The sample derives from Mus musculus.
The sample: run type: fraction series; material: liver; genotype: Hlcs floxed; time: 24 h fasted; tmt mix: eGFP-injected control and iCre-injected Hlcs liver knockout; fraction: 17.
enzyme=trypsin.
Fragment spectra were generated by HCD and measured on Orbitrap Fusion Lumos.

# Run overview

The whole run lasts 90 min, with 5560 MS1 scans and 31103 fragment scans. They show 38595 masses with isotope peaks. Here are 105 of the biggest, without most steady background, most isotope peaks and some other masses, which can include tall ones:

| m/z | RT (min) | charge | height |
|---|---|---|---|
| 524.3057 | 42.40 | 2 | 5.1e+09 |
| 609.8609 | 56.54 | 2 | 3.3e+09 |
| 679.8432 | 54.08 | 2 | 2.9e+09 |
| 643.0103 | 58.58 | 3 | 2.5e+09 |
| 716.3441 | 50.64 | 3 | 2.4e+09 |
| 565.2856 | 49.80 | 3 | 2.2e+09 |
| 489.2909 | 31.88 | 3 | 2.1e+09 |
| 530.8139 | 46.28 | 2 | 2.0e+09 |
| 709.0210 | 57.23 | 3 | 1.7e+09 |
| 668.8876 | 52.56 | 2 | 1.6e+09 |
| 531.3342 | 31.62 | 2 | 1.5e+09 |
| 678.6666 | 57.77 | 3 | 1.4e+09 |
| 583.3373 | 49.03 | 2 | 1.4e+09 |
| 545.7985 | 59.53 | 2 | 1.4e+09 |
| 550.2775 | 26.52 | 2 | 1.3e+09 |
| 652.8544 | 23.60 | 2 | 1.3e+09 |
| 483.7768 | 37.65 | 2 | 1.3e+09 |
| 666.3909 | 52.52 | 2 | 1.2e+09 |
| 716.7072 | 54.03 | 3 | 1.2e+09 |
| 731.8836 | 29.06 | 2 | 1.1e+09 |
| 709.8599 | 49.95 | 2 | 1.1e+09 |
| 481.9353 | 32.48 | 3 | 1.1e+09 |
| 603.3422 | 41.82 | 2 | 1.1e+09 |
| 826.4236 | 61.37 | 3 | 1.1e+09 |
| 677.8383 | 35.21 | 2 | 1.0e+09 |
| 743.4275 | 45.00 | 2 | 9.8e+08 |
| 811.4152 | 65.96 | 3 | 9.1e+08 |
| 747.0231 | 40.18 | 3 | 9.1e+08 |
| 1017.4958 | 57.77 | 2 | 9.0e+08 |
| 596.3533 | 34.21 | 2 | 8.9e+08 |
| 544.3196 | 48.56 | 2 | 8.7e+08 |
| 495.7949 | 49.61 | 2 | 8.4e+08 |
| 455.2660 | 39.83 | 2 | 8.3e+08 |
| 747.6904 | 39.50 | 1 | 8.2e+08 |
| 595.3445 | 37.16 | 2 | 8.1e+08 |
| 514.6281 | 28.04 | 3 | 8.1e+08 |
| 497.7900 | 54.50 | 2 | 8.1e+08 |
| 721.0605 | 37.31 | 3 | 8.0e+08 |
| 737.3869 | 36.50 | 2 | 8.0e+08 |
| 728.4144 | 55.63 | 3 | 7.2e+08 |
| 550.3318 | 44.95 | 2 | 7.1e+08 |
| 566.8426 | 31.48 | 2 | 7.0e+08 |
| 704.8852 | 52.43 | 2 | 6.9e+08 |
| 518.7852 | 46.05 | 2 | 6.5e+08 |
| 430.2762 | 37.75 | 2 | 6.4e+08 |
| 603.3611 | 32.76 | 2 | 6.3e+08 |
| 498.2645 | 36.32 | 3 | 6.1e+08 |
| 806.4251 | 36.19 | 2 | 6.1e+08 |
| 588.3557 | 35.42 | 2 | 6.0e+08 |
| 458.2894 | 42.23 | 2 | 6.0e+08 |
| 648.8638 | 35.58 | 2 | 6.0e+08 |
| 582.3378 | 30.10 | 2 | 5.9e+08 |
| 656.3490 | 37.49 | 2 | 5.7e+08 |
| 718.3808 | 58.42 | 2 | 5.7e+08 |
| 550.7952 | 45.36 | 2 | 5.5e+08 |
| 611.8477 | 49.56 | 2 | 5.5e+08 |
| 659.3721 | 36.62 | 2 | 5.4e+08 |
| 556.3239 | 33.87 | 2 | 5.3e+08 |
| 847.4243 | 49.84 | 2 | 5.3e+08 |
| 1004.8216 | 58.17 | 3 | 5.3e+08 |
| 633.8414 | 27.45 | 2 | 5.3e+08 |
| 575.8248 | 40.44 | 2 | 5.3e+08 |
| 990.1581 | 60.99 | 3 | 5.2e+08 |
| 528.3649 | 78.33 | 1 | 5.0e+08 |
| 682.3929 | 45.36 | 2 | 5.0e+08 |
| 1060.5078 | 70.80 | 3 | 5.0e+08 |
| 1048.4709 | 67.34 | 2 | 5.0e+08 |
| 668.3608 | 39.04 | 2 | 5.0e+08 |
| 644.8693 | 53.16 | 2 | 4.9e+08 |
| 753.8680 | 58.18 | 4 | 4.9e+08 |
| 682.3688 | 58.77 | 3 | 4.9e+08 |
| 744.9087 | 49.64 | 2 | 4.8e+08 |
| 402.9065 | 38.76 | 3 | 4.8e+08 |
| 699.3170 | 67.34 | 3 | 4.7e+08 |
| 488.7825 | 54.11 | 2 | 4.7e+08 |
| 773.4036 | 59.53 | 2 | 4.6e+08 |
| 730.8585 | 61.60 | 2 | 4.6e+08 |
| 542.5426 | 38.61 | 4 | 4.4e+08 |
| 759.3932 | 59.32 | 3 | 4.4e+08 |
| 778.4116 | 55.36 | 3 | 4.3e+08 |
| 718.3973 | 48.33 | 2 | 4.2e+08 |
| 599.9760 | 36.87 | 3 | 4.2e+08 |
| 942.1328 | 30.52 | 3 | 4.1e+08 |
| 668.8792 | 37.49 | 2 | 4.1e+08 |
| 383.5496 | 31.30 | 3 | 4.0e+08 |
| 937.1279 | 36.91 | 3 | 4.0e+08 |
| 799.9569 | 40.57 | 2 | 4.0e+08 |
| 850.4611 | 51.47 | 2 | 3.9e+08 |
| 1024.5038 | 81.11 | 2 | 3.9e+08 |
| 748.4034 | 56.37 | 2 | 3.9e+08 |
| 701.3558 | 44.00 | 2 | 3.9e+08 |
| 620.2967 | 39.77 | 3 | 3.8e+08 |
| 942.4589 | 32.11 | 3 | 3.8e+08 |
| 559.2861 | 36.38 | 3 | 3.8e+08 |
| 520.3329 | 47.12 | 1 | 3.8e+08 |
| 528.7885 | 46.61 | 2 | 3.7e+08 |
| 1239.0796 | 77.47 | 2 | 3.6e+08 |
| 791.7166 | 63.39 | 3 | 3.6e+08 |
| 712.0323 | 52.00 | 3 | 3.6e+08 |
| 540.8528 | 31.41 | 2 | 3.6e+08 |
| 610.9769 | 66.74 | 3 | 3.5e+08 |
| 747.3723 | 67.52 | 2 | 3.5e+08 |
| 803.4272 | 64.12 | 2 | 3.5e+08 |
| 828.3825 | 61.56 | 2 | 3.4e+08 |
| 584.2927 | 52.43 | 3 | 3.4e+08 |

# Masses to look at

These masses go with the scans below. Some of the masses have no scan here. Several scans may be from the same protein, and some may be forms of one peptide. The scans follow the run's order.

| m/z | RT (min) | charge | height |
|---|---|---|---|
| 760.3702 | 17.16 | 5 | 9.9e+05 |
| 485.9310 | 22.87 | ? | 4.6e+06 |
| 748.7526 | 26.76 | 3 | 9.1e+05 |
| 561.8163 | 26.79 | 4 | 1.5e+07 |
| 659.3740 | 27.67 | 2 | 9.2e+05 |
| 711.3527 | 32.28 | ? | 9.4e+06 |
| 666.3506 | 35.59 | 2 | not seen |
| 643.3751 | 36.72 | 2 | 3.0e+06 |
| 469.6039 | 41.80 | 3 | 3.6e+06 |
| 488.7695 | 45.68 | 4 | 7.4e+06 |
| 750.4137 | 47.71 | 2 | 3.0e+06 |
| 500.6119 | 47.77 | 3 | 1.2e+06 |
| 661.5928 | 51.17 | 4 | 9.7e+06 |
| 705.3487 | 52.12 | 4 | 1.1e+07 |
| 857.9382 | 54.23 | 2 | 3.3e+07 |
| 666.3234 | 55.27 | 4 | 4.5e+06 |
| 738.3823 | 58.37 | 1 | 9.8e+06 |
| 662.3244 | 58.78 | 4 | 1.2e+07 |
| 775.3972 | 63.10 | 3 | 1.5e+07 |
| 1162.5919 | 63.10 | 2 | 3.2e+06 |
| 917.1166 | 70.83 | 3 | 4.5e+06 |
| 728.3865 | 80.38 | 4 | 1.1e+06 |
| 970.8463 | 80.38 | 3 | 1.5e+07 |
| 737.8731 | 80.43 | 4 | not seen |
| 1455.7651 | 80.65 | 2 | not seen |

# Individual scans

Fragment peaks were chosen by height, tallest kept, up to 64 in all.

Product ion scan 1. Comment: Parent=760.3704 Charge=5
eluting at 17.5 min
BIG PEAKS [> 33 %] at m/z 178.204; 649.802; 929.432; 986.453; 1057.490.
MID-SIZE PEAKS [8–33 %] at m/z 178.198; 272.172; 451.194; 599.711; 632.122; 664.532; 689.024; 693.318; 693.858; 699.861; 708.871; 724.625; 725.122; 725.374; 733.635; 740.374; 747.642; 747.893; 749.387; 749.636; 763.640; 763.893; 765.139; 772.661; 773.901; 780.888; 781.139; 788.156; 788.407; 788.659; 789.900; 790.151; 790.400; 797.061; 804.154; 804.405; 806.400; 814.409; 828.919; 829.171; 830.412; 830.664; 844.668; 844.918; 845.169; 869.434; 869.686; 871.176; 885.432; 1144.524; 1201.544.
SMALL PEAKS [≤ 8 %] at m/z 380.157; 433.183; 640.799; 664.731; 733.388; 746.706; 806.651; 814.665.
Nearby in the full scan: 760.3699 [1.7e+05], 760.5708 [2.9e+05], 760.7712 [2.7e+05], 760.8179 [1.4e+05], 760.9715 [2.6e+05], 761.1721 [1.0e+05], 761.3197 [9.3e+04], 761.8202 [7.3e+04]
Peak identities: 272.17: y2; 929.43: y9; 986.45: y10; 1057.49: y11; 1144.52: y12; 1201.54: y13; 649.80: y14++; 693.32: y15++; 640.80: y14-H2O++
Proposed peptides: {"[+229.1629]-WPSWLRRN[+0.9840]PWAPLSAGFC[+57.0215]SPGSAGPAGSESEPR": 0.70, "[+229.1629]-WPSWLRRNPWAPLSAGFC[+57.0215]SPGSAGPAGSESEPR at M+1": 0.20}
Deamidation and a 13C precursor both add about 1 Da.

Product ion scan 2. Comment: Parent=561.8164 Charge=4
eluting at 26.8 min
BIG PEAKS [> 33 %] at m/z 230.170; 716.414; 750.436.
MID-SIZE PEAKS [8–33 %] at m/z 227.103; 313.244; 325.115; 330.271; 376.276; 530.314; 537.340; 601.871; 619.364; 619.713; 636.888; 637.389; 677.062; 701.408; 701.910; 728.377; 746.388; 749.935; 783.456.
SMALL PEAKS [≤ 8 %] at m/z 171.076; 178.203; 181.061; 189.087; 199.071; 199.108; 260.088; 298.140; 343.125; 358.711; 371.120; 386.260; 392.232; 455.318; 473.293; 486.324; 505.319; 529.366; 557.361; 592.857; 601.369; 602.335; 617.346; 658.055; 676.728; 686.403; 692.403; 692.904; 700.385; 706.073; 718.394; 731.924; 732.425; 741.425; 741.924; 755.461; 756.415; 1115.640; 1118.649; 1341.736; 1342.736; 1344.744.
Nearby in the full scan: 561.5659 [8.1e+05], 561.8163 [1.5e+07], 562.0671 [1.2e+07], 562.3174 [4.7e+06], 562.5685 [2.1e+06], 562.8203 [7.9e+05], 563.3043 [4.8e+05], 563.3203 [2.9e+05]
Peak identities: 376.28: y1; 505.32: y2; 619.36: y3; 716.41: y4; 358.71: y4++; 537.34: y5++; 601.37: y6++; 636.89: y7++; 701.41: y8++; 749.94: y9++; 676.73: y12+++; 746.39: b5; 602.34: y3-NH3; 592.86: y6-NH3++; 692.40: y8-H2O++; 741.43: y9-NH3++; 199.07: b2-H2O; 371.12: b4-H2O; 728.38: b5-H2O; 756.42: b10-NH3++; 189.09: a2; 718.39: a5; 260.09: int(SGD); 298.14: int(PEA); 530.31: int(GDK[+229.1629]); 557.36: int(AQK[+229.1629]); 617.35: int(SGDK[+229.1629]); 686.40: int(EAQK[+229.1629]); 783.46: int(PEAQK[+229.1629]); 230.17: intact tag; 601.87: y6++ iso1; 637.39: y7++ iso1; 692.90: y8-H2O++ iso1; 741.92: y9-NH3++ iso1
Proposed peptides: {"ESGDK[+229.1629]PEAQK[+229.1629]PNEK[+229.1629]": 0.99}

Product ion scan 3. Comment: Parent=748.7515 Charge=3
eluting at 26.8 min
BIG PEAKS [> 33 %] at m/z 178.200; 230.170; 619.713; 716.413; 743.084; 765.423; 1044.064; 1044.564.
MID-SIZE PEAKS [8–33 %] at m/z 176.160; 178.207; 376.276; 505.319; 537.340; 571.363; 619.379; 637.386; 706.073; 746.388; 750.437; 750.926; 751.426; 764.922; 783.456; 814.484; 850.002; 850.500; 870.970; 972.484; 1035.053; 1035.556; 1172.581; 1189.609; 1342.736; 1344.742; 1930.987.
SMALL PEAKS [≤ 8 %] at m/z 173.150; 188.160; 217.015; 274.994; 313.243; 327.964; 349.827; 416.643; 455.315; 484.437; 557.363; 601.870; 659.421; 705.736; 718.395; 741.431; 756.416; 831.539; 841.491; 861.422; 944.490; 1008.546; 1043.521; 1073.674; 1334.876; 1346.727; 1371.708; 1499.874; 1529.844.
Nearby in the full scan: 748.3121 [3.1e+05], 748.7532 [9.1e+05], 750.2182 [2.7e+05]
Same neutral mass as scan 2, in a different charge state and at about the same time. Shared peaks include that scan's b5, y1, y2, y4 and y5++.
Peak identities: 376.28: y1; 505.32: y2; 716.41: y4; 1073.67: y5; 537.34: y5++; 705.74: y13+++; 746.39: b5; 972.48: b7; 1043.52: b8; 764.92: b10++; 756.42: b10-NH3++; 718.40: a5; 944.49: a7; 743.08: p-NH3+++; 557.36: int(AQK[+229.1629]); 783.46: int(PEAQK[+229.1629]); 230.17: intact tag
Proposed peptides: {"ESGDK[+229.1629]PEAQK[+229.1629]PNEK[+229.1629]": 0.99}

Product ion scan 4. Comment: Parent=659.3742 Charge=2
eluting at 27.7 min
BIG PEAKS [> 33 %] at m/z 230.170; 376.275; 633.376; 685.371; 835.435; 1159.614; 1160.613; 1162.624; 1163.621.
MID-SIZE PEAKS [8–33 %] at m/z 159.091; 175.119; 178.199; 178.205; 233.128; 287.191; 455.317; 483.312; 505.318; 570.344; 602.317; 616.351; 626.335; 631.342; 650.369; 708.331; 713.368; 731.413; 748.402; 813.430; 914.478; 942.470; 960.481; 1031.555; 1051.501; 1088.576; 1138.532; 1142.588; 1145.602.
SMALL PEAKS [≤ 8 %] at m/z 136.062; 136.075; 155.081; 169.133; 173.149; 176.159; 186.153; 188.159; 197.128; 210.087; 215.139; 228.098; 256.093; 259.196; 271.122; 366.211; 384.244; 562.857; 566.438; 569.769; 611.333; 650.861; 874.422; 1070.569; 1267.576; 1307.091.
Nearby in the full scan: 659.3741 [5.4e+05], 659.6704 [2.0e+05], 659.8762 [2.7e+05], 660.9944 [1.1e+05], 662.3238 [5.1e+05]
Peak identities: 376.28: y1; 505.32: y2; 633.38: y3; 748.40: y4; 835.44: y5; 1031.56: y7; 287.19: b1; 384.24: b2; 483.31: b3; 570.34: b4; 685.37: b5; 813.43: b6; 942.47: b7; 616.35: y3-NH3; 259.20: a1; 455.32: a3; 914.48: a7; 650.37: p-H2O++; 650.86: p-NH3++; 230.17: intact tag
Proposed peptides: {"[+229.1629]-GPVSDQEK[+229.1629]": 0.99}

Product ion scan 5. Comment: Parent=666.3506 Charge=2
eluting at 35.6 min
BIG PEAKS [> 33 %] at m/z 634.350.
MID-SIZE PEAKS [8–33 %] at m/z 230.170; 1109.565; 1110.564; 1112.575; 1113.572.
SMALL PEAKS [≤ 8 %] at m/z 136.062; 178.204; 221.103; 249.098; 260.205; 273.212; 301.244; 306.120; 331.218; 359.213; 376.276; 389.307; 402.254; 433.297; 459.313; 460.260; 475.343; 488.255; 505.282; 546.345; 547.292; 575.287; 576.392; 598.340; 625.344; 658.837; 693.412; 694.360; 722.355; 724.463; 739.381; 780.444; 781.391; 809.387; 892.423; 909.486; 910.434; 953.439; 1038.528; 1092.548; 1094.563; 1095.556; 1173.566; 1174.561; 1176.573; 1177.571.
Peak identities: 376.28: y1; 359.21: b1; 488.26: b2; 575.29: b3; 722.36: b4; 809.39: b5; 459.31: y2-CH4SO; 546.35: y3-CH4SO; 693.41: y4-CH4SO; 780.44: y5-CH4SO; 909.49: y6-CH4SO; 892.42: b6-CH4SO; 331.22: a1; 460.26: a2; 547.29: a3; 694.36: a4; 781.39: a5; 634.35: p-CH4SO++; 230.17: intact tag
Proposed peptides: {"[+229.1629]-EESFSM[+15.9949]K[+229.1629]": 0.90}

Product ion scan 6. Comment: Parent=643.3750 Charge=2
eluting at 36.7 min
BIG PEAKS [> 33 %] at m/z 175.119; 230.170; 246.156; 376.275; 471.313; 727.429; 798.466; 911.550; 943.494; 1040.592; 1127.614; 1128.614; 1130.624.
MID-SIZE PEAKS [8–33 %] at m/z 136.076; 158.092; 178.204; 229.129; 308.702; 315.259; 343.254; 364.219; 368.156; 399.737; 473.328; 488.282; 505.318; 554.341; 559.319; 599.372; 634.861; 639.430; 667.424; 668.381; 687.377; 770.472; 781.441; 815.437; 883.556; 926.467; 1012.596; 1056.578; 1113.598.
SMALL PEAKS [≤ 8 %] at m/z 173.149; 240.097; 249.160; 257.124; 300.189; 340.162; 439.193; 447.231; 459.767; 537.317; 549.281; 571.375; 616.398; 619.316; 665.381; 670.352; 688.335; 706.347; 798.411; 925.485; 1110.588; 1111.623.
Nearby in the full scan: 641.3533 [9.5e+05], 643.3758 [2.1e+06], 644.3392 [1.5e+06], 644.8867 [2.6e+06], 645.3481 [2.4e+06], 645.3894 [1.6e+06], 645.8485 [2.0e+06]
Peak identities: 175.12: y1; 246.16: y2; 488.28: y4; 559.32: y5; 687.38: y6; 815.44: y7; 943.49: y8; 343.25: b1; 471.31: b2; 599.37: b3; 727.43: b4; 798.47: b5; 911.55: b6; 1040.59: b7; 1111.62: b8; 158.09: y1-NH3; 229.13: y2-NH3; 670.35: y6-NH3; 798.41: y7-NH3; 925.49: y8-H2O; 926.47: y8-NH3; 781.44: b5-NH3; 315.26: a1; 571.38: a3; 770.47: a5; 883.56: a6; 1012.60: a7; 634.86: p-NH3++; 257.12: int(QQ); 230.17: intact tag
Proposed peptides: {"[+229.1629]-LQQQALEAR": 0.99}

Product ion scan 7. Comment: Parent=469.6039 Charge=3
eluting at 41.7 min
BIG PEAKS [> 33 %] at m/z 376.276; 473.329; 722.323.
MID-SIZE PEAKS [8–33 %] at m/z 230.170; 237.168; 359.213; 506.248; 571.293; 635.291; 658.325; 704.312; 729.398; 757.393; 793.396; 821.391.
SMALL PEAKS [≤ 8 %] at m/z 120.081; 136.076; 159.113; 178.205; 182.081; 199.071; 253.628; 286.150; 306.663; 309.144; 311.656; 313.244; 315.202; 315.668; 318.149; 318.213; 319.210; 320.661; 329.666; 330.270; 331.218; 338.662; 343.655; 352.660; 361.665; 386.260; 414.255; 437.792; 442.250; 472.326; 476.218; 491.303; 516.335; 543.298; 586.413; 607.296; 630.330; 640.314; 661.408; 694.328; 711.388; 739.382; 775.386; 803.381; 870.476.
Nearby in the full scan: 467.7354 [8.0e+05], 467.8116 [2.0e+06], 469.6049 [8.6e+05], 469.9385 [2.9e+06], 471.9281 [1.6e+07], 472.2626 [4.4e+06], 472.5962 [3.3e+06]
Peak identities: 376.28: y1; 473.33: y2; 237.17: y2++; 586.41: y3; 359.21: b1; 506.25: b2; 635.29: b3; 722.32: b4; 821.39: b5; 442.25: b2-CH4SO; 571.29: b3-CH4SO; 658.33: b4-CH4SO; 704.31: b4-H2O; 757.39: b5-CH4SO; 803.38: b5-H2O; 870.48: b6-CH4SO; 331.22: a1; 607.30: a3; 694.33: a4; 793.40: a5; 230.17: intact tag
Proposed peptides: {"[+229.1629]-EM[+15.9949]ESVIPK[+229.1629]": 0.99}

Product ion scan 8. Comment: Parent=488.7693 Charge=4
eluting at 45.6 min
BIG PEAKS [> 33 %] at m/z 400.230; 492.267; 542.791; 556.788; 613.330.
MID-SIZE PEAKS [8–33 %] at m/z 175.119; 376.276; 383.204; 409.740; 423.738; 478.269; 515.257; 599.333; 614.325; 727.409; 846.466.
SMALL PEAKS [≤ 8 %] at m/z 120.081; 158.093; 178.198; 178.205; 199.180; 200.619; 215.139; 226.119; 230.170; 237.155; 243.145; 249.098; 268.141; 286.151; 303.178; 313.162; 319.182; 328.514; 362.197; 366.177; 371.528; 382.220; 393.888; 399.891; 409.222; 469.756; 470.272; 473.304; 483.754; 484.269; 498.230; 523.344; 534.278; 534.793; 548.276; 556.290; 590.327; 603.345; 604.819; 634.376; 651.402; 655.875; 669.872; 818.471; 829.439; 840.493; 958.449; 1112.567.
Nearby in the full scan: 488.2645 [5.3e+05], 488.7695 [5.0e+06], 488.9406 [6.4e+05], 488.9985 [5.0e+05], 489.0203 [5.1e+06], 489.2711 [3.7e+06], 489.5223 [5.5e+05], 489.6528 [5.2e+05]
Peak identities: 175.12: y1; 303.18: y2; 400.23: y3; 200.62: y3++; 515.26: y4; 614.33: y5; 727.41: y6; 840.49: y7; 473.30: b2; 237.16: b2++; 846.47: b5; 423.74: b5++; 492.27: b6++; 328.51: b6+++; 1112.57: b7; 556.79: b7++; 371.53: b7+++; 613.33: b8++; 409.22: b8+++; 669.87: b9++; 158.09: y1-NH3; 286.15: y2-NH3; 382.22: y3-H2O; 383.20: y3-NH3; 498.23: y4-NH3; 603.35: b3-NH3; 829.44: b5-NH3; 483.75: b6-NH3++; 548.28: b7-NH3++; 604.82: b8-NH3++; 818.47: a5; 484.27: p-H2O++++; 226.12: int(PQ); 120.08: imm F; 230.17: intact tag
Proposed peptides: {"[+229.1629]-SRFPEHELIVDPQR": 0.99}

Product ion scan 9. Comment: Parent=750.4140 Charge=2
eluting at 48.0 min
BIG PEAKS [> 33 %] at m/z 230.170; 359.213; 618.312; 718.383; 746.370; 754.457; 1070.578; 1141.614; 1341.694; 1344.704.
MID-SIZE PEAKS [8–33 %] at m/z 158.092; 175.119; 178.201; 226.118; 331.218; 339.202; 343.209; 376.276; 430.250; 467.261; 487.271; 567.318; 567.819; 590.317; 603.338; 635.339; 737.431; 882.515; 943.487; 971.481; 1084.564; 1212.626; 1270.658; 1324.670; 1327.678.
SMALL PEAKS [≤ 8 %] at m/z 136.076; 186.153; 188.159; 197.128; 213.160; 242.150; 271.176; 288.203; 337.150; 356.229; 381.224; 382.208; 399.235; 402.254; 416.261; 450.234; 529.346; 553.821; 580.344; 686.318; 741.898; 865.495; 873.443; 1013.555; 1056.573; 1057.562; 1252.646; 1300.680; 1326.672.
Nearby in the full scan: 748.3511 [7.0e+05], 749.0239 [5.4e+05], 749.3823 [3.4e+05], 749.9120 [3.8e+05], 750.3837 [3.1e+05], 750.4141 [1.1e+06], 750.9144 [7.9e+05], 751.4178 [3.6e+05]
Peak identities: 175.12: y1; 288.20: y2; 416.26: y3; 529.35: y4; 754.46: y6; 882.52: y7; 1013.56: y8; 1070.58: y9; 1141.61: y10; 359.21: b1; 430.25: b2; 487.27: b3; 618.31: b4; 746.37: b5; 971.48: b7; 1084.56: b8; 1212.63: b9; 158.09: y1-NH3; 271.18: y2-NH3; 399.24: y3-NH3; 737.43: y6-NH3; 865.50: y7-NH3; 331.22: a1; 402.25: a2; 590.32: a4; 943.49: a7; 1056.57: a8; 741.90: p-NH3++; 226.12: int(QP); 242.15: int(QL); 339.20: int(PQL); 467.26: int(QPQL); 580.34: int(PQLQI); 230.17: intact tag
Proposed peptides: {"[+229.1629]-EAGMQPQLQIR": 0.99}

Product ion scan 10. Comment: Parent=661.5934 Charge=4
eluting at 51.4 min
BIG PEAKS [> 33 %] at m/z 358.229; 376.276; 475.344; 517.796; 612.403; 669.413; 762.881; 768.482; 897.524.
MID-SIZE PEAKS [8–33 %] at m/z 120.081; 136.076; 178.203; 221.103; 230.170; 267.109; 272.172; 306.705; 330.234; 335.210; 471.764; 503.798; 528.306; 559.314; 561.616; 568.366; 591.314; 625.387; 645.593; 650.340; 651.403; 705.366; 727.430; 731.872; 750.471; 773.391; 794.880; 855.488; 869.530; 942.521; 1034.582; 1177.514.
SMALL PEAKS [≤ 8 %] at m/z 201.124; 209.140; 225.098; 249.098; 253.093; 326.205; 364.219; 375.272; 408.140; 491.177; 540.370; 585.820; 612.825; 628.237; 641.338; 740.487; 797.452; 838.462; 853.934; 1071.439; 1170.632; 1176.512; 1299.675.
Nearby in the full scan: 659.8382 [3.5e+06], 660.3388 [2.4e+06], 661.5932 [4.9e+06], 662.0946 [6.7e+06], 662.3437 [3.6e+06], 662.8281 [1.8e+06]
Peak identities: 376.28: y1; 475.34: y2; 612.40: y3; 306.71: y3++; 727.43: y4; 364.22: y4++; 855.49: y5; 942.52: y6; 471.76: y6++; 528.31: y7++; 1170.63: y8; 585.82: y8++; 1299.68: y9; 650.34: y9++; 731.87: y10++; 358.23: b1; 568.37: b3; 669.41: b4; 768.48: b5; 897.52: b6; 1034.58: b7; 517.80: b7++; 591.31: b8++; 794.88: b11++; 838.46: y5-NH3; 641.34: y9-H2O++; 651.40: b4-H2O; 750.47: b5-H2O; 330.23: a1; 540.37: a3; 740.49: a5; 869.53: a6; 645.59: p-CH4SO++++; 201.12: int(TV); 225.10: int(DH-CO); 249.10: int(EH-H2O); 253.09: int(DH); 267.11: int(EH); 408.14: int(YED); 136.08: imm Y; 230.17: intact tag
Proposed peptides: {"[+229.1629]-QPLTVEHM[+15.9949]YEDISQDHVK[+229.1629]": 0.99}

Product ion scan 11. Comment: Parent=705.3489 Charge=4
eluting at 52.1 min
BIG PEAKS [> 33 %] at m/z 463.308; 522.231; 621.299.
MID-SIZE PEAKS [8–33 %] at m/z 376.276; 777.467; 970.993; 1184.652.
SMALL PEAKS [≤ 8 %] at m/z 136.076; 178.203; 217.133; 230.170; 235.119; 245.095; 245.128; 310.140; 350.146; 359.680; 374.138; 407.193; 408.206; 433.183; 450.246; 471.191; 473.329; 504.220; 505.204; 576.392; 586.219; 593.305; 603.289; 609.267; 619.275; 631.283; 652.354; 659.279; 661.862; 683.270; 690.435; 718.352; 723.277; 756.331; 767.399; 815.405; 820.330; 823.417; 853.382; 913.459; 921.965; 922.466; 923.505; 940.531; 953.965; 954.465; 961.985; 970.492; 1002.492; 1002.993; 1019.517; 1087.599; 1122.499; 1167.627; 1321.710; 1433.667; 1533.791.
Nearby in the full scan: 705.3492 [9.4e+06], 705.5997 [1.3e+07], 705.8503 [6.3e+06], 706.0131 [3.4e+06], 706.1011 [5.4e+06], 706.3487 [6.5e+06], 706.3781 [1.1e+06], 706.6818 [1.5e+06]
Peak identities: 376.28: y1; 463.31: y2; 576.39: y3; 690.44: y4; 777.47: y5; 940.53: y6; 1087.60: y7; 1184.65: y8; 1321.71: y9; 1533.79: y11; 767.40: y11++; 953.97: y14++; 1002.49: y15++; 522.23: b4; 621.30: b5; 718.35: b6; 359.68: b6++; 815.41: b7; 408.21: b7++; 923.51: y6-NH3; 1167.63: y8-NH3; 652.35: y9-H2O++; 921.97: y14-CH4SO++; 970.49: y15-CH4SO++; 504.22: b4-H2O; 505.20: b4-NH3; 603.29: b5-H2O; 1433.67: b13-CH4SO; 593.31: a5; 217.13: int(PF-CO); 235.12: int(HP); 245.10: int(PM[+15.9949]); 245.13: int(PF); 350.15: int(PDH); 374.14: int(PM[+15.9949]E); 471.19: int(PPM[+15.9949]E); 586.22: int(PM[+15.9949]EPD); 609.27: int(PFYSN); 683.27: int(PPM[+15.9949]EPD); 723.28: int(PM[+15.9949]EPDH); 136.08: imm Y; 230.17: intact tag; 922.47: y14-CH4SO++ iso1; 954.47: y14++ iso1; 970.99: y15-CH4SO++ iso1; 1002.99: y15++ iso1
Proposed peptides: {"RSYDVPPPPM[+15.9949]EPDHPFYSNISK[+229.1629]": 0.95}

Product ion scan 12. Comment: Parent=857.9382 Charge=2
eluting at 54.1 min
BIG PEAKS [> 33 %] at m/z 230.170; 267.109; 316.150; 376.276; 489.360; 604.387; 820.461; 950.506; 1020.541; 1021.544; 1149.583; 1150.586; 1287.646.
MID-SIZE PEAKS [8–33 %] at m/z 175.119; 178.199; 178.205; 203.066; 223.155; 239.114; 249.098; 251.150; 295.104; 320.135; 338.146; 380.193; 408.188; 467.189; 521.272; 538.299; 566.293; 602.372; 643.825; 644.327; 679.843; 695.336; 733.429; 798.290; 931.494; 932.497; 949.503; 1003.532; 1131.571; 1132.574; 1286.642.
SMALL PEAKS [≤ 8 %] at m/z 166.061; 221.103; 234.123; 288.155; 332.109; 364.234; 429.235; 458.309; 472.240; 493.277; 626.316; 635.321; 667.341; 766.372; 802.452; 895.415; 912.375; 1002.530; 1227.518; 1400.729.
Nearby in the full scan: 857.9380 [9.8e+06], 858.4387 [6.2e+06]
Peak identities: 376.28: y1; 489.36: y2; 604.39: y3; 733.43: y4; 820.46: y5; 949.50: y6; 1020.54: y7; 1149.58: y8; 1286.64: y9; 643.83: y9++; 203.07: b2; 316.15: b3; 429.24: b4; 566.29: b5; 695.34: b6; 766.37: b7; 895.42: b8; 802.45: y5-H2O; 931.49: y6-H2O; 1002.53: y7-H2O; 1131.57: y8-H2O; 288.16: a3; 538.30: a5; 667.34: a6; 223.16: int(LH-CO); 239.11: int(HE-CO); 249.10: int(HE-H2O); 251.15: int(LH); 267.11: int(HE); 320.14: int(HEA-H2O); 332.11: int(SED); 338.15: int(HEA); 364.23: int(ILH); 380.19: int(LHE); 467.19: int(HEAE); 493.28: int(ILHE); 230.17: intact tag; 950.51: y6 iso1; 1021.54: y7 iso1
Proposed peptides: {"SDILHEAESEDLK[+229.1629]": 0.99}

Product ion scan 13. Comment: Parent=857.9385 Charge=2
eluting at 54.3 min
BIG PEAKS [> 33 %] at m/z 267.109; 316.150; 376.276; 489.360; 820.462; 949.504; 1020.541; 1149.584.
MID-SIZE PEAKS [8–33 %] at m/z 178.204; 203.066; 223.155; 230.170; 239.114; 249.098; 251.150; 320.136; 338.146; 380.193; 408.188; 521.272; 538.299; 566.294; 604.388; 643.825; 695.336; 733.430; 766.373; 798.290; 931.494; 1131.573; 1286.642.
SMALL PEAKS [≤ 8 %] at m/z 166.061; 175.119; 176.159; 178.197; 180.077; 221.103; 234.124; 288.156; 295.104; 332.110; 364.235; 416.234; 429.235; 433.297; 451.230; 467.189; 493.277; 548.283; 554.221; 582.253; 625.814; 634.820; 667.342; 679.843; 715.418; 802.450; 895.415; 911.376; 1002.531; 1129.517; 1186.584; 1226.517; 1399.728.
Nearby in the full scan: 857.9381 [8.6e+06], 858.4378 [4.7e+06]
The same precursor as scan 12 and at about the same time. The peaks in common include scan 12's y3, y4, y5, y6, y7, y8, y9 and y9++.
Peak identities: 376.28: y1; 489.36: y2; 604.39: y3; 733.43: y4; 820.46: y5; 949.50: y6; 1020.54: y7; 1149.58: y8; 1286.64: y9; 643.83: y9++; 1399.73: y10; 203.07: b2; 316.15: b3; 429.24: b4; 566.29: b5; 695.34: b6; 766.37: b7; 895.42: b8; 1226.52: b11; 715.42: y4-H2O; 802.45: y5-H2O; 931.49: y6-H2O; 1002.53: y7-H2O; 1131.57: y8-H2O; 634.82: y9-H2O++; 548.28: b5-H2O; 288.16: a3; 538.30: a5; 667.34: a6; 223.16: int(LH-CO); 239.11: int(HE-CO); 249.10: int(HE-H2O); 251.15: int(LH); 267.11: int(HE); 320.14: int(HEA-H2O); 332.11: int(SED); 338.15: int(HEA); 364.24: int(ILH); 380.19: int(LHE); 451.23: int(LHEA); 467.19: int(HEAE); 493.28: int(ILHE); 230.17: intact tag
Proposed peptides: {"SDILHEAESEDLK[+229.1629]": 0.99}

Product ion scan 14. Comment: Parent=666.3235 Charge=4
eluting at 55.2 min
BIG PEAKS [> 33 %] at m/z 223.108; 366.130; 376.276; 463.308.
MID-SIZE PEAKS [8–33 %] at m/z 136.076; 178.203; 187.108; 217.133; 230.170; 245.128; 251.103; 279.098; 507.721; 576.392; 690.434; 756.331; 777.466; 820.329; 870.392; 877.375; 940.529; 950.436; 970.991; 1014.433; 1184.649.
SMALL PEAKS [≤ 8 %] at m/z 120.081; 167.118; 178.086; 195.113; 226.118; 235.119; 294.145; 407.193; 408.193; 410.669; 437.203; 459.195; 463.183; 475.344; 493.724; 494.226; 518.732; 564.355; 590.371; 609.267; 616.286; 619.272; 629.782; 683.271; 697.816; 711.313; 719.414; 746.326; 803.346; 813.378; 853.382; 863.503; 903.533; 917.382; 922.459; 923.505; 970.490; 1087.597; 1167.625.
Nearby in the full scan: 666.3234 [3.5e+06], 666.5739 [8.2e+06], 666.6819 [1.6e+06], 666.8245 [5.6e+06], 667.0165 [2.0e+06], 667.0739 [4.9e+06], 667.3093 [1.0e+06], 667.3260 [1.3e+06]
Compared with scan 11, the neutral mass is about 156.10 Da lighter. Recurring here: scan 11's y1, y2, y3, y4, y5, y6, y7 and y8. Shifted by that mass: that scan's b4 to 366.13 (b3 here).
Peak identities: 376.28: y1; 463.31: y2; 576.39: y3; 690.43: y4; 777.47: y5; 940.53: y6; 1087.60: y7; 1184.65: y8; 251.10: b2; 366.13: b3; 923.51: y6-NH3; 1167.63: y8-NH3; 223.11: a2; 167.12: int(PP-CO); 195.11: int(PP); 217.13: int(PF-CO); 235.12: int(HP); 245.13: int(PF); 279.10: int(YD); 408.19: int(PFY); 609.27: int(PFYSN); 683.27: int(PPM[+15.9949]EPD); 120.08: imm F; 136.08: imm Y; 230.17: intact tag
Proposed peptides: {"SYDVPPPPM[+15.9949]EPDHPFYSNISK[+229.1629]": 0.80}

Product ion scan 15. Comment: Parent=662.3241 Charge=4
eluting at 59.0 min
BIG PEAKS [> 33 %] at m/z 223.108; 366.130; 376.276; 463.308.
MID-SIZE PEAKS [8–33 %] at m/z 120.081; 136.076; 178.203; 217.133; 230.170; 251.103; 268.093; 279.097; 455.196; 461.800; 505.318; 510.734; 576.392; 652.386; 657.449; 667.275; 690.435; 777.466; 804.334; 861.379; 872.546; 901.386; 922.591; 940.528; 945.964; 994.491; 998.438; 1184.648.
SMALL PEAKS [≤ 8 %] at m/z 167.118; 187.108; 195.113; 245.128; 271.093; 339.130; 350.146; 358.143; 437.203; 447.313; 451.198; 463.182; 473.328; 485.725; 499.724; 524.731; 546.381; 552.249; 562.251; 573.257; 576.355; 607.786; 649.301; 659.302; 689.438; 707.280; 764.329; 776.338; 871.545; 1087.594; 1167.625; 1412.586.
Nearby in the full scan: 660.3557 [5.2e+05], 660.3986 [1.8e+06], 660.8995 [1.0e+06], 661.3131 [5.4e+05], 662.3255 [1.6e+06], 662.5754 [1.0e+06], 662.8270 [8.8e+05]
Against scan 11, this peptide measures about 172.10 Da lighter. Recurring here: scan 11's y1, y2, y3, y4, y5, y6, y7 and y8.
Peak identities: 376.28: y1; 463.31: y2; 576.39: y3; 690.44: y4; 777.47: y5; 940.53: y6; 1087.59: y7; 1184.65: y8; 945.96: y14++; 994.49: y15++; 251.10: b2; 366.13: b3; 562.25: b5; 659.30: b6; 1167.63: y8-NH3; 223.11: a2; 167.12: int(PP-CO); 195.11: int(PP); 217.13: int(PF-CO); 245.13: int(PF); 279.10: int(YD); 350.15: int(PDH); 358.14: int(PME); 455.20: int(PPME); 552.25: int(PPPME); 649.30: int(PPPPME); 667.28: int(PPMEPD); 707.28: int(PMEPDH); 120.08: imm F; 136.08: imm Y; 230.17: intact tag
Proposed peptides: {"SYDVPPPPMEPDHPFYSNISK[+229.1629]": 0.99}

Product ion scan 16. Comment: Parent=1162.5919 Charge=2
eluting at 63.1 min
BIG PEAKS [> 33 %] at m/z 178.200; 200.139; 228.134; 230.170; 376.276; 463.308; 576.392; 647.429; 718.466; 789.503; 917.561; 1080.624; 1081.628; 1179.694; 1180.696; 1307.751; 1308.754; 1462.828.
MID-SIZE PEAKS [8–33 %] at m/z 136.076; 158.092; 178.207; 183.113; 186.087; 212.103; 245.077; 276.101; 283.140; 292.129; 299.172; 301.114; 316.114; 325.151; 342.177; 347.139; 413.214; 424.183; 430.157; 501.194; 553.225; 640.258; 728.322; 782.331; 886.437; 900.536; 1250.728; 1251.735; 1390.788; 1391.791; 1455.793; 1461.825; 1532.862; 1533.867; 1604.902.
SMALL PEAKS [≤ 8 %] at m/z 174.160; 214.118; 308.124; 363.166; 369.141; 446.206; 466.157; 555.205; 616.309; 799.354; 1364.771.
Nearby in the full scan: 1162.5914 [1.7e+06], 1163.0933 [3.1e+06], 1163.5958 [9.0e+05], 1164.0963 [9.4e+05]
Peak identities: 376.28: y1; 463.31: y2; 576.39: y3; 647.43: y4; 718.47: y5; 789.50: y6; 917.56: y7; 1080.62: y8; 1179.69: y9; 1250.73: y10; 1307.75: y11; 228.13: b2; 342.18: b3; 413.21: b4; 728.32: b7; 799.35: b8; 900.54: y7-NH3; 1390.79: y12-CH4SO; 1461.83: y13-CH4SO; 1532.86: y14-CH4SO; 325.15: b3-NH3; 640.26: b6-NH3; 782.33: b8-NH3; 200.14: a2; 158.09: int(NA-CO); 186.09: int(NA); 214.12: int(AAA); 245.08: int(DE); 276.10: int(AM[+15.9949]G); 292.13: int(YQ); 299.17: int(INA); 301.11: int(NAD); 316.11: int(ADE); 347.14: int(AAM[+15.9949]G); 363.17: int(YQA); 430.16: int(NADE); 136.08: imm Y; 230.17: intact tag; 1081.63: y8 iso1; 1180.70: y9 iso1; 1251.74: y10 iso1; 1308.75: y11 iso1; 1391.79: y12-CH4SO iso1; 1462.83: y13-CH4SO iso1; 1533.87: y14-CH4SO iso1
Proposed peptides: {"NINADEAAAM[+15.9949]GAVYQAAALSK[+229.1629]": 0.99}

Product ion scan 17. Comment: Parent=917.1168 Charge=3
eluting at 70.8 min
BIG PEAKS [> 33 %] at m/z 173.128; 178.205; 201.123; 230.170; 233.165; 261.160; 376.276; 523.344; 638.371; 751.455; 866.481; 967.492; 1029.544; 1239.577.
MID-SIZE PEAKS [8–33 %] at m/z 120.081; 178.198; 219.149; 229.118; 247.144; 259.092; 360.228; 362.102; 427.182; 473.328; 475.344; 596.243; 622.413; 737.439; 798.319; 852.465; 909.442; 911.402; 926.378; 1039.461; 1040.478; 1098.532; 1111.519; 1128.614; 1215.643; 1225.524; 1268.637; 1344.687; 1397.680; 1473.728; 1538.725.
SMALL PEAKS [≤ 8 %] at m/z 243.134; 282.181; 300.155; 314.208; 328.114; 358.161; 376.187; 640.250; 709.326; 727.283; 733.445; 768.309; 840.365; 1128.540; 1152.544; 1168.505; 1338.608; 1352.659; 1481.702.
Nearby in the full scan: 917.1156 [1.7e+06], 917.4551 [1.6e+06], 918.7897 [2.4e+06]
Peak identities: 376.28: y1; 523.34: y2; 638.37: y3; 737.44: y4; 852.47: y5; 967.49: y6; 1098.53: y7; 1268.64: y9; 1397.68: y10; 201.12: b2; 314.21: b3; 909.44: b9; 1040.48: b10; 1111.52: b11; 1239.58: b12; 1352.66: b13; 1481.70: b14; 1538.73: b15; 173.13: a2; 243.13: int(IE); 300.16: int(IEG); 362.10: int(MDD); 120.08: imm F; 230.17: intact tag
Proposed peptides: {"TVLSANADHMAQIEGLMDDVDFK[+229.1629]": 0.99}

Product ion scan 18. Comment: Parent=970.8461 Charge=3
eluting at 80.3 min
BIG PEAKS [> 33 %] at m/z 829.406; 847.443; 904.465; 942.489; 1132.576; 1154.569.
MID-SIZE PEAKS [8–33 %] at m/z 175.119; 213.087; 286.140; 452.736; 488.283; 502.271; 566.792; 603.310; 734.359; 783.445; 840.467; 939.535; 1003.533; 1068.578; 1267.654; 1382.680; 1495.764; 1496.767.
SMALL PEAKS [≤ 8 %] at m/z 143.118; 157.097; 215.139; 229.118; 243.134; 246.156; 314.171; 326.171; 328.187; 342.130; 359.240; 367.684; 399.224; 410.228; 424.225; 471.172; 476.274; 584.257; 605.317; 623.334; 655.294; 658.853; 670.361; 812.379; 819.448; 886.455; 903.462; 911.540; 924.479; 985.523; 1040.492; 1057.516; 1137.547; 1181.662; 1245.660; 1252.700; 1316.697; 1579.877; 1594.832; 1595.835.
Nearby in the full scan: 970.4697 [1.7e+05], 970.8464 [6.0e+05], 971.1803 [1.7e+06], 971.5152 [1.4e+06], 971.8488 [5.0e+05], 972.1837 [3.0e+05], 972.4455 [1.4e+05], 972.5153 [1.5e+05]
Peak identities: 175.12: y1; 246.16: y2; 359.24: y3; 488.28: y4; 603.31: y5; 829.41: y7; 942.49: y8; 1057.52: y9; 1154.57: y10; 1267.65: y11; 1382.68: y12; 1495.76: y13; 1594.83: y14; 476.27: b2; 605.32: b3; 734.36: b4; 847.44: b5; 904.47: b6; 1003.53: b7; 1132.58: b8; 1245.66: b9; 1316.70: b10; 812.38: y7-NH3; 924.48: y8-H2O; 1040.49: y9-NH3; 1137.55: y10-NH3; 670.36: b4-CH4SO; 783.45: b5-CH4SO; 840.47: b6-CH4SO; 886.46: b6-H2O; 939.54: b7-CH4SO; 985.52: b7-H2O; 1068.58: b8-CH4SO; 1181.66: b9-CH4SO; 1252.70: b10-CH4SO; 1579.88: b13-CH4SO; 819.45: a5; 157.10: int(GV); 213.09: int(PD); 215.14: int(EI-CO); 229.12: int(VE); 243.13: int(EI); 286.14: int(GVE); 314.17: int(ELA); 326.17: int(DLP); 328.19: int(VLD); 342.13: int(PED); 399.22: int(EIGV); 471.17: int(PEDE); 584.26: int(PEDEL); 655.29: int(PEDELA); 1496.77: y13 iso1; 1595.84: y14 iso1
Proposed peptides: {"[+229.1629]-M[+15.9949]VEEIGVELAVLDLPDLPEDELAR": 0.99}

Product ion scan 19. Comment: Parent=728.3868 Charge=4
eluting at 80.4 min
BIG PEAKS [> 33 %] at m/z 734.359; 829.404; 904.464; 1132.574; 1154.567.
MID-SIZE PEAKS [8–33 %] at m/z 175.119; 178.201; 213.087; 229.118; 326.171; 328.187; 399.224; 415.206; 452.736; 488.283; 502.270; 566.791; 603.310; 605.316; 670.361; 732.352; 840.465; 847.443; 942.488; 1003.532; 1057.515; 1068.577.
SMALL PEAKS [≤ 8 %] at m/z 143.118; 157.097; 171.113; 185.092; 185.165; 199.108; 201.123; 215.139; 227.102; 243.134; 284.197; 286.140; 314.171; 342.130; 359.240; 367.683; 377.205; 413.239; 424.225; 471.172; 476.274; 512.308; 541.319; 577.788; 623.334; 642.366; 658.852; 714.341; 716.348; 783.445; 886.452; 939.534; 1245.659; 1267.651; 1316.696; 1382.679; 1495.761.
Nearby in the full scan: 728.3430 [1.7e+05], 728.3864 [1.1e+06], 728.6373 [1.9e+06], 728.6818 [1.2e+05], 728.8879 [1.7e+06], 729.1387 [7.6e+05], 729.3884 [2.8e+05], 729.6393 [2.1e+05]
The same neutral mass as scan 18, in a different charge state and at about the same time. The peaks in common include scan 18's y5, y7, y8, y9, y10, y11, y12 and y13.
Peak identities: 175.12: y1; 359.24: y3; 488.28: y4; 603.31: y5; 732.35: y6; 829.40: y7; 415.21: y7++; 942.49: y8; 1057.52: y9; 1154.57: y10; 577.79: y10++; 1267.65: y11; 1382.68: y12; 1495.76: y13; 377.21: b1; 476.27: b2; 605.32: b3; 734.36: b4; 847.44: b5; 904.46: b6; 1003.53: b7; 1132.57: b8; 1245.66: b9; 1316.70: b10; 714.34: y6-H2O; 541.32: b3-CH4SO; 670.36: b4-CH4SO; 716.35: b4-H2O; 783.45: b5-CH4SO; 840.47: b6-CH4SO; 886.45: b6-H2O; 939.53: b7-CH4SO; 1068.58: b8-CH4SO; 143.12: int(IG-CO); 157.10: int(GV); 171.11: int(IG); 185.09: int(PD-CO); 199.11: int(PE-CO); 201.12: int(VE-CO); 213.09: int(PD); 215.14: int(EI-CO); 227.10: int(PE); 229.12: int(VE); 243.13: int(EI); 284.20: int(LAV); 286.14: int(GVE); 314.17: int(ELA); 326.17: int(DLP); 328.19: int(VLD); 342.13: int(PED); 399.22: int(EIGV); 413.24: int(VELA); 471.17: int(PEDE)
Proposed peptides: {"[+229.1629]-M[+15.9949]VEEIGVELAVLDLPDLPEDELAR": 0.99}

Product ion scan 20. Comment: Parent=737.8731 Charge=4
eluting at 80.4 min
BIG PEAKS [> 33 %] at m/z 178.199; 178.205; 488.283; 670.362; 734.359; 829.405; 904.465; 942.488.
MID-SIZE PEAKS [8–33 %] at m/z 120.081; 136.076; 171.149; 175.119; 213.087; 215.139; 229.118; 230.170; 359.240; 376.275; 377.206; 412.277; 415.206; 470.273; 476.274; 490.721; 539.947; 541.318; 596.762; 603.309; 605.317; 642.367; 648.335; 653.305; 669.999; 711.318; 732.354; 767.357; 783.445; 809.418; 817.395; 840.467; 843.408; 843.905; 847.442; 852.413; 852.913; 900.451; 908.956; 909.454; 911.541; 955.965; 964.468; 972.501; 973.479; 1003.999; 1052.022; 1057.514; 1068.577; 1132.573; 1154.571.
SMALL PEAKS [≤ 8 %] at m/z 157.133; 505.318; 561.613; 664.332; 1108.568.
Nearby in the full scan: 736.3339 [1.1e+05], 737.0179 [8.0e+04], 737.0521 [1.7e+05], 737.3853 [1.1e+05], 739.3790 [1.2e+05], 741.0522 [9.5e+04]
Against scan 19, this peptide measures about 37.95 Da heavier. The peaks in common include that scan's y4, y5, y6, y7, y7++, y8, y9 and y10.
Peak identities: 175.12: y1; 359.24: y3; 488.28: y4; 603.31: y5; 732.35: y6; 829.41: y7; 415.21: y7++; 942.49: y8; 1057.51: y9; 1154.57: y10; 767.36: y13++; 852.41: y15++; 908.96: y16++; 973.48: y17++; 377.21: b1; 476.27: b2; 605.32: b3; 734.36: b4; 847.44: b5; 904.47: b6; 1132.57: b8; 470.27: y4-H2O; 843.41: y15-H2O++; 843.91: y15-NH3++; 964.47: y17-H2O++; 412.28: b2-CH4SO; 541.32: b3-CH4SO; 670.36: b4-CH4SO; 783.45: b5-CH4SO; 840.47: b6-CH4SO; 1068.58: b8-CH4SO; 213.09: int(PD); 229.12: int(VE); 230.17: intact tag; 852.91: y15++ iso1; 909.45: y16++ iso1
Proposed peptides: {"[+229.1629]-M[+15.9949]VEEIGVELAVLDLPDLPEDELAR, carrying a calcium ion in place of two protons (+37.947 Da) at an undetermined site": 0.90}

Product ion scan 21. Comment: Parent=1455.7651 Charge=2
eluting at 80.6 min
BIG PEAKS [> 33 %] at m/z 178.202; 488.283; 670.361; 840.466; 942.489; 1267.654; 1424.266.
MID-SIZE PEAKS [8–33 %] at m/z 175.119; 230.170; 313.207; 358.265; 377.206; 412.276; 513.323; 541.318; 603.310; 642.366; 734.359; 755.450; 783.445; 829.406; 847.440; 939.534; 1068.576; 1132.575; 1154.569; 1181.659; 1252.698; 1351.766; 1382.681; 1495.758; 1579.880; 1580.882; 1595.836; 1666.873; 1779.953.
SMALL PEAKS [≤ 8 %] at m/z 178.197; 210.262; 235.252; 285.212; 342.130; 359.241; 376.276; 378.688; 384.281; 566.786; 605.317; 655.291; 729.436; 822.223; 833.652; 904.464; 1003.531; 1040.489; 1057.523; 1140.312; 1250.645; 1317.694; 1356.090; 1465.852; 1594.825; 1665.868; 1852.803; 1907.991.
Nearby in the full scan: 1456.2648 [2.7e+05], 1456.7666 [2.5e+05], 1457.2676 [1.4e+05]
The same neutral mass as scan 18, at another charge and at about the same time. The peaks in common include scan 18's y7, y8, y9, y10, y11, y12, y13 and y14.
Peak identities: 175.12: y1; 359.24: y3; 488.28: y4; 603.31: y5; 829.41: y7; 942.49: y8; 1057.52: y9; 1154.57: y10; 1267.65: y11; 1382.68: y12; 1495.76: y13; 1594.83: y14; 1665.87: y15; 1907.99: y17; 377.21: b1; 605.32: b3; 734.36: b4; 847.44: b5; 904.46: b6; 1003.53: b7; 1132.58: b8; 1040.49: y9-NH3; 412.28: b2-CH4SO; 541.32: b3-CH4SO; 670.36: b4-CH4SO; 783.45: b5-CH4SO; 840.47: b6-CH4SO; 939.53: b7-CH4SO; 1068.58: b8-CH4SO; 1181.66: b9-CH4SO; 1252.70: b10-CH4SO; 1351.77: b11-CH4SO; 1579.88: b13-CH4SO; 342.13: int(PED); 655.29: int(PEDELA); 230.17: intact tag; 1580.88: b13-CH4SO iso1; 1595.84: y14 iso1; 1666.87: y15 iso1
Proposed peptides: {"[+229.1629]-M[+15.9949]VEEIGVELAVLDLPDLPEDELAR": 0.99}

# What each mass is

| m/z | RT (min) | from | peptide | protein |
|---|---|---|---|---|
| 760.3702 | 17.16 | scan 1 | [+229.1629]-WPSWLRRN[+0.9840]PWAPLSAGFC[+57.0215]SPGSAGPAGSESEPR (uncertain) | Echdc3 |
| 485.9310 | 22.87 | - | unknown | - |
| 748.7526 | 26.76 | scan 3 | ESGDK[+229.1629]PEAQK[+229.1629]PNEK[+229.1629] | Hyou1 |
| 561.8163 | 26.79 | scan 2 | ESGDK[+229.1629]PEAQK[+229.1629]PNEK[+229.1629] | Hyou1 |
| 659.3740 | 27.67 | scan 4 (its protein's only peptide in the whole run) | [+229.1629]-GPVSDQEK[+229.1629] | Dbil5 (rests on one peptide) |
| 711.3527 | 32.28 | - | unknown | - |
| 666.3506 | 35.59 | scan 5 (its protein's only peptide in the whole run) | [+229.1629]-EESFSM[+15.9949]K[+229.1629] | Mocos (rests on one peptide) |
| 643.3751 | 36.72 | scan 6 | [+229.1629]-LQQQALEAR | Gadd45gip1 |
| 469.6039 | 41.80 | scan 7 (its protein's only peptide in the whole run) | [+229.1629]-EM[+15.9949]ESVIPK[+229.1629] | Osbpl1a (rests on one peptide) |
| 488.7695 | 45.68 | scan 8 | [+229.1629]-SRFPEHELIVDPQR | Hyou1 |
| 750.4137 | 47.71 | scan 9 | [+229.1629]-EAGMQPQLQIR | Hyou1 |
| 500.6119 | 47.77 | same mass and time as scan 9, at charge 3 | [+229.1629]-EAGMQPQLQIR | Hyou1 |
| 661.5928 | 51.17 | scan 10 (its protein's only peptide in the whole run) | [+229.1629]-QPLTVEHM[+15.9949]YEDISQDHVK[+229.1629] | Atg3 (rests on one peptide) |
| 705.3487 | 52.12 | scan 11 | RSYDVPPPPM[+15.9949]EPDHPFYSNISK[+229.1629] | Pgam1 |
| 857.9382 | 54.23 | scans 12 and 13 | SDILHEAESEDLK[+229.1629] | Echdc3 |
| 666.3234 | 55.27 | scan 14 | SYDVPPPPM[+15.9949]EPDHPFYSNISK[+229.1629] (uncertain) | Pgam1, if the peptide is right |
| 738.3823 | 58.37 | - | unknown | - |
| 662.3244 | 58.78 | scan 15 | SYDVPPPPMEPDHPFYSNISK[+229.1629] | Pgam1 |
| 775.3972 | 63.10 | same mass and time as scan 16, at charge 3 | NINADEAAAM[+15.9949]GAVYQAAALSK[+229.1629] | Hyou1 |
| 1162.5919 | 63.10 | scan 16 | NINADEAAAM[+15.9949]GAVYQAAALSK[+229.1629] | Hyou1 |
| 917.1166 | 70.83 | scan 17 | TVLSANADHMAQIEGLMDDVDFK[+229.1629] | Hyou1 |
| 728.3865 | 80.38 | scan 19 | [+229.1629]-M[+15.9949]VEEIGVELAVLDLPDLPEDELAR | Hyou1 |
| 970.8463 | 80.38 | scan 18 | [+229.1629]-M[+15.9949]VEEIGVELAVLDLPDLPEDELAR | Hyou1 |
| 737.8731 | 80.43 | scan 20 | [+229.1629]-M[+15.9949]VEEIGVELAVLDLPDLPEDELAR with a calcium ion in place of two protons (+37.947 Da) (unlocalised) | Hyou1 |
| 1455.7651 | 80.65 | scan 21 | [+229.1629]-M[+15.9949]VEEIGVELAVLDLPDLPEDELAR | Hyou1 |

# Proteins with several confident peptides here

- Scans 1, 12 and 13: 2 peptides of Enoyl-CoA hydratase domain-containing protein 3, mitochondrial (Echdc3, Q9D7J9). These scans cover residues 14-46 and 80-92 of its 300 residues.
- Scans 2, 3, 8, 9, 16, 17, 18, 19, 20 and 21: 6 peptides of Hypoxia up-regulated protein 1 (Hyou1, Q9JKR6). These scans cover residues 118-131, 252-262, 318-340, 408-428, 656-669 and 695-718 of its 999 residues.
- Scans 11 and 15: 2 peptides of Phosphoglycerate mutase 1 (Pgam1, Q9DBJ1). These scans cover residues 117-138 of its 254 residues. Scan 14 may belong here too.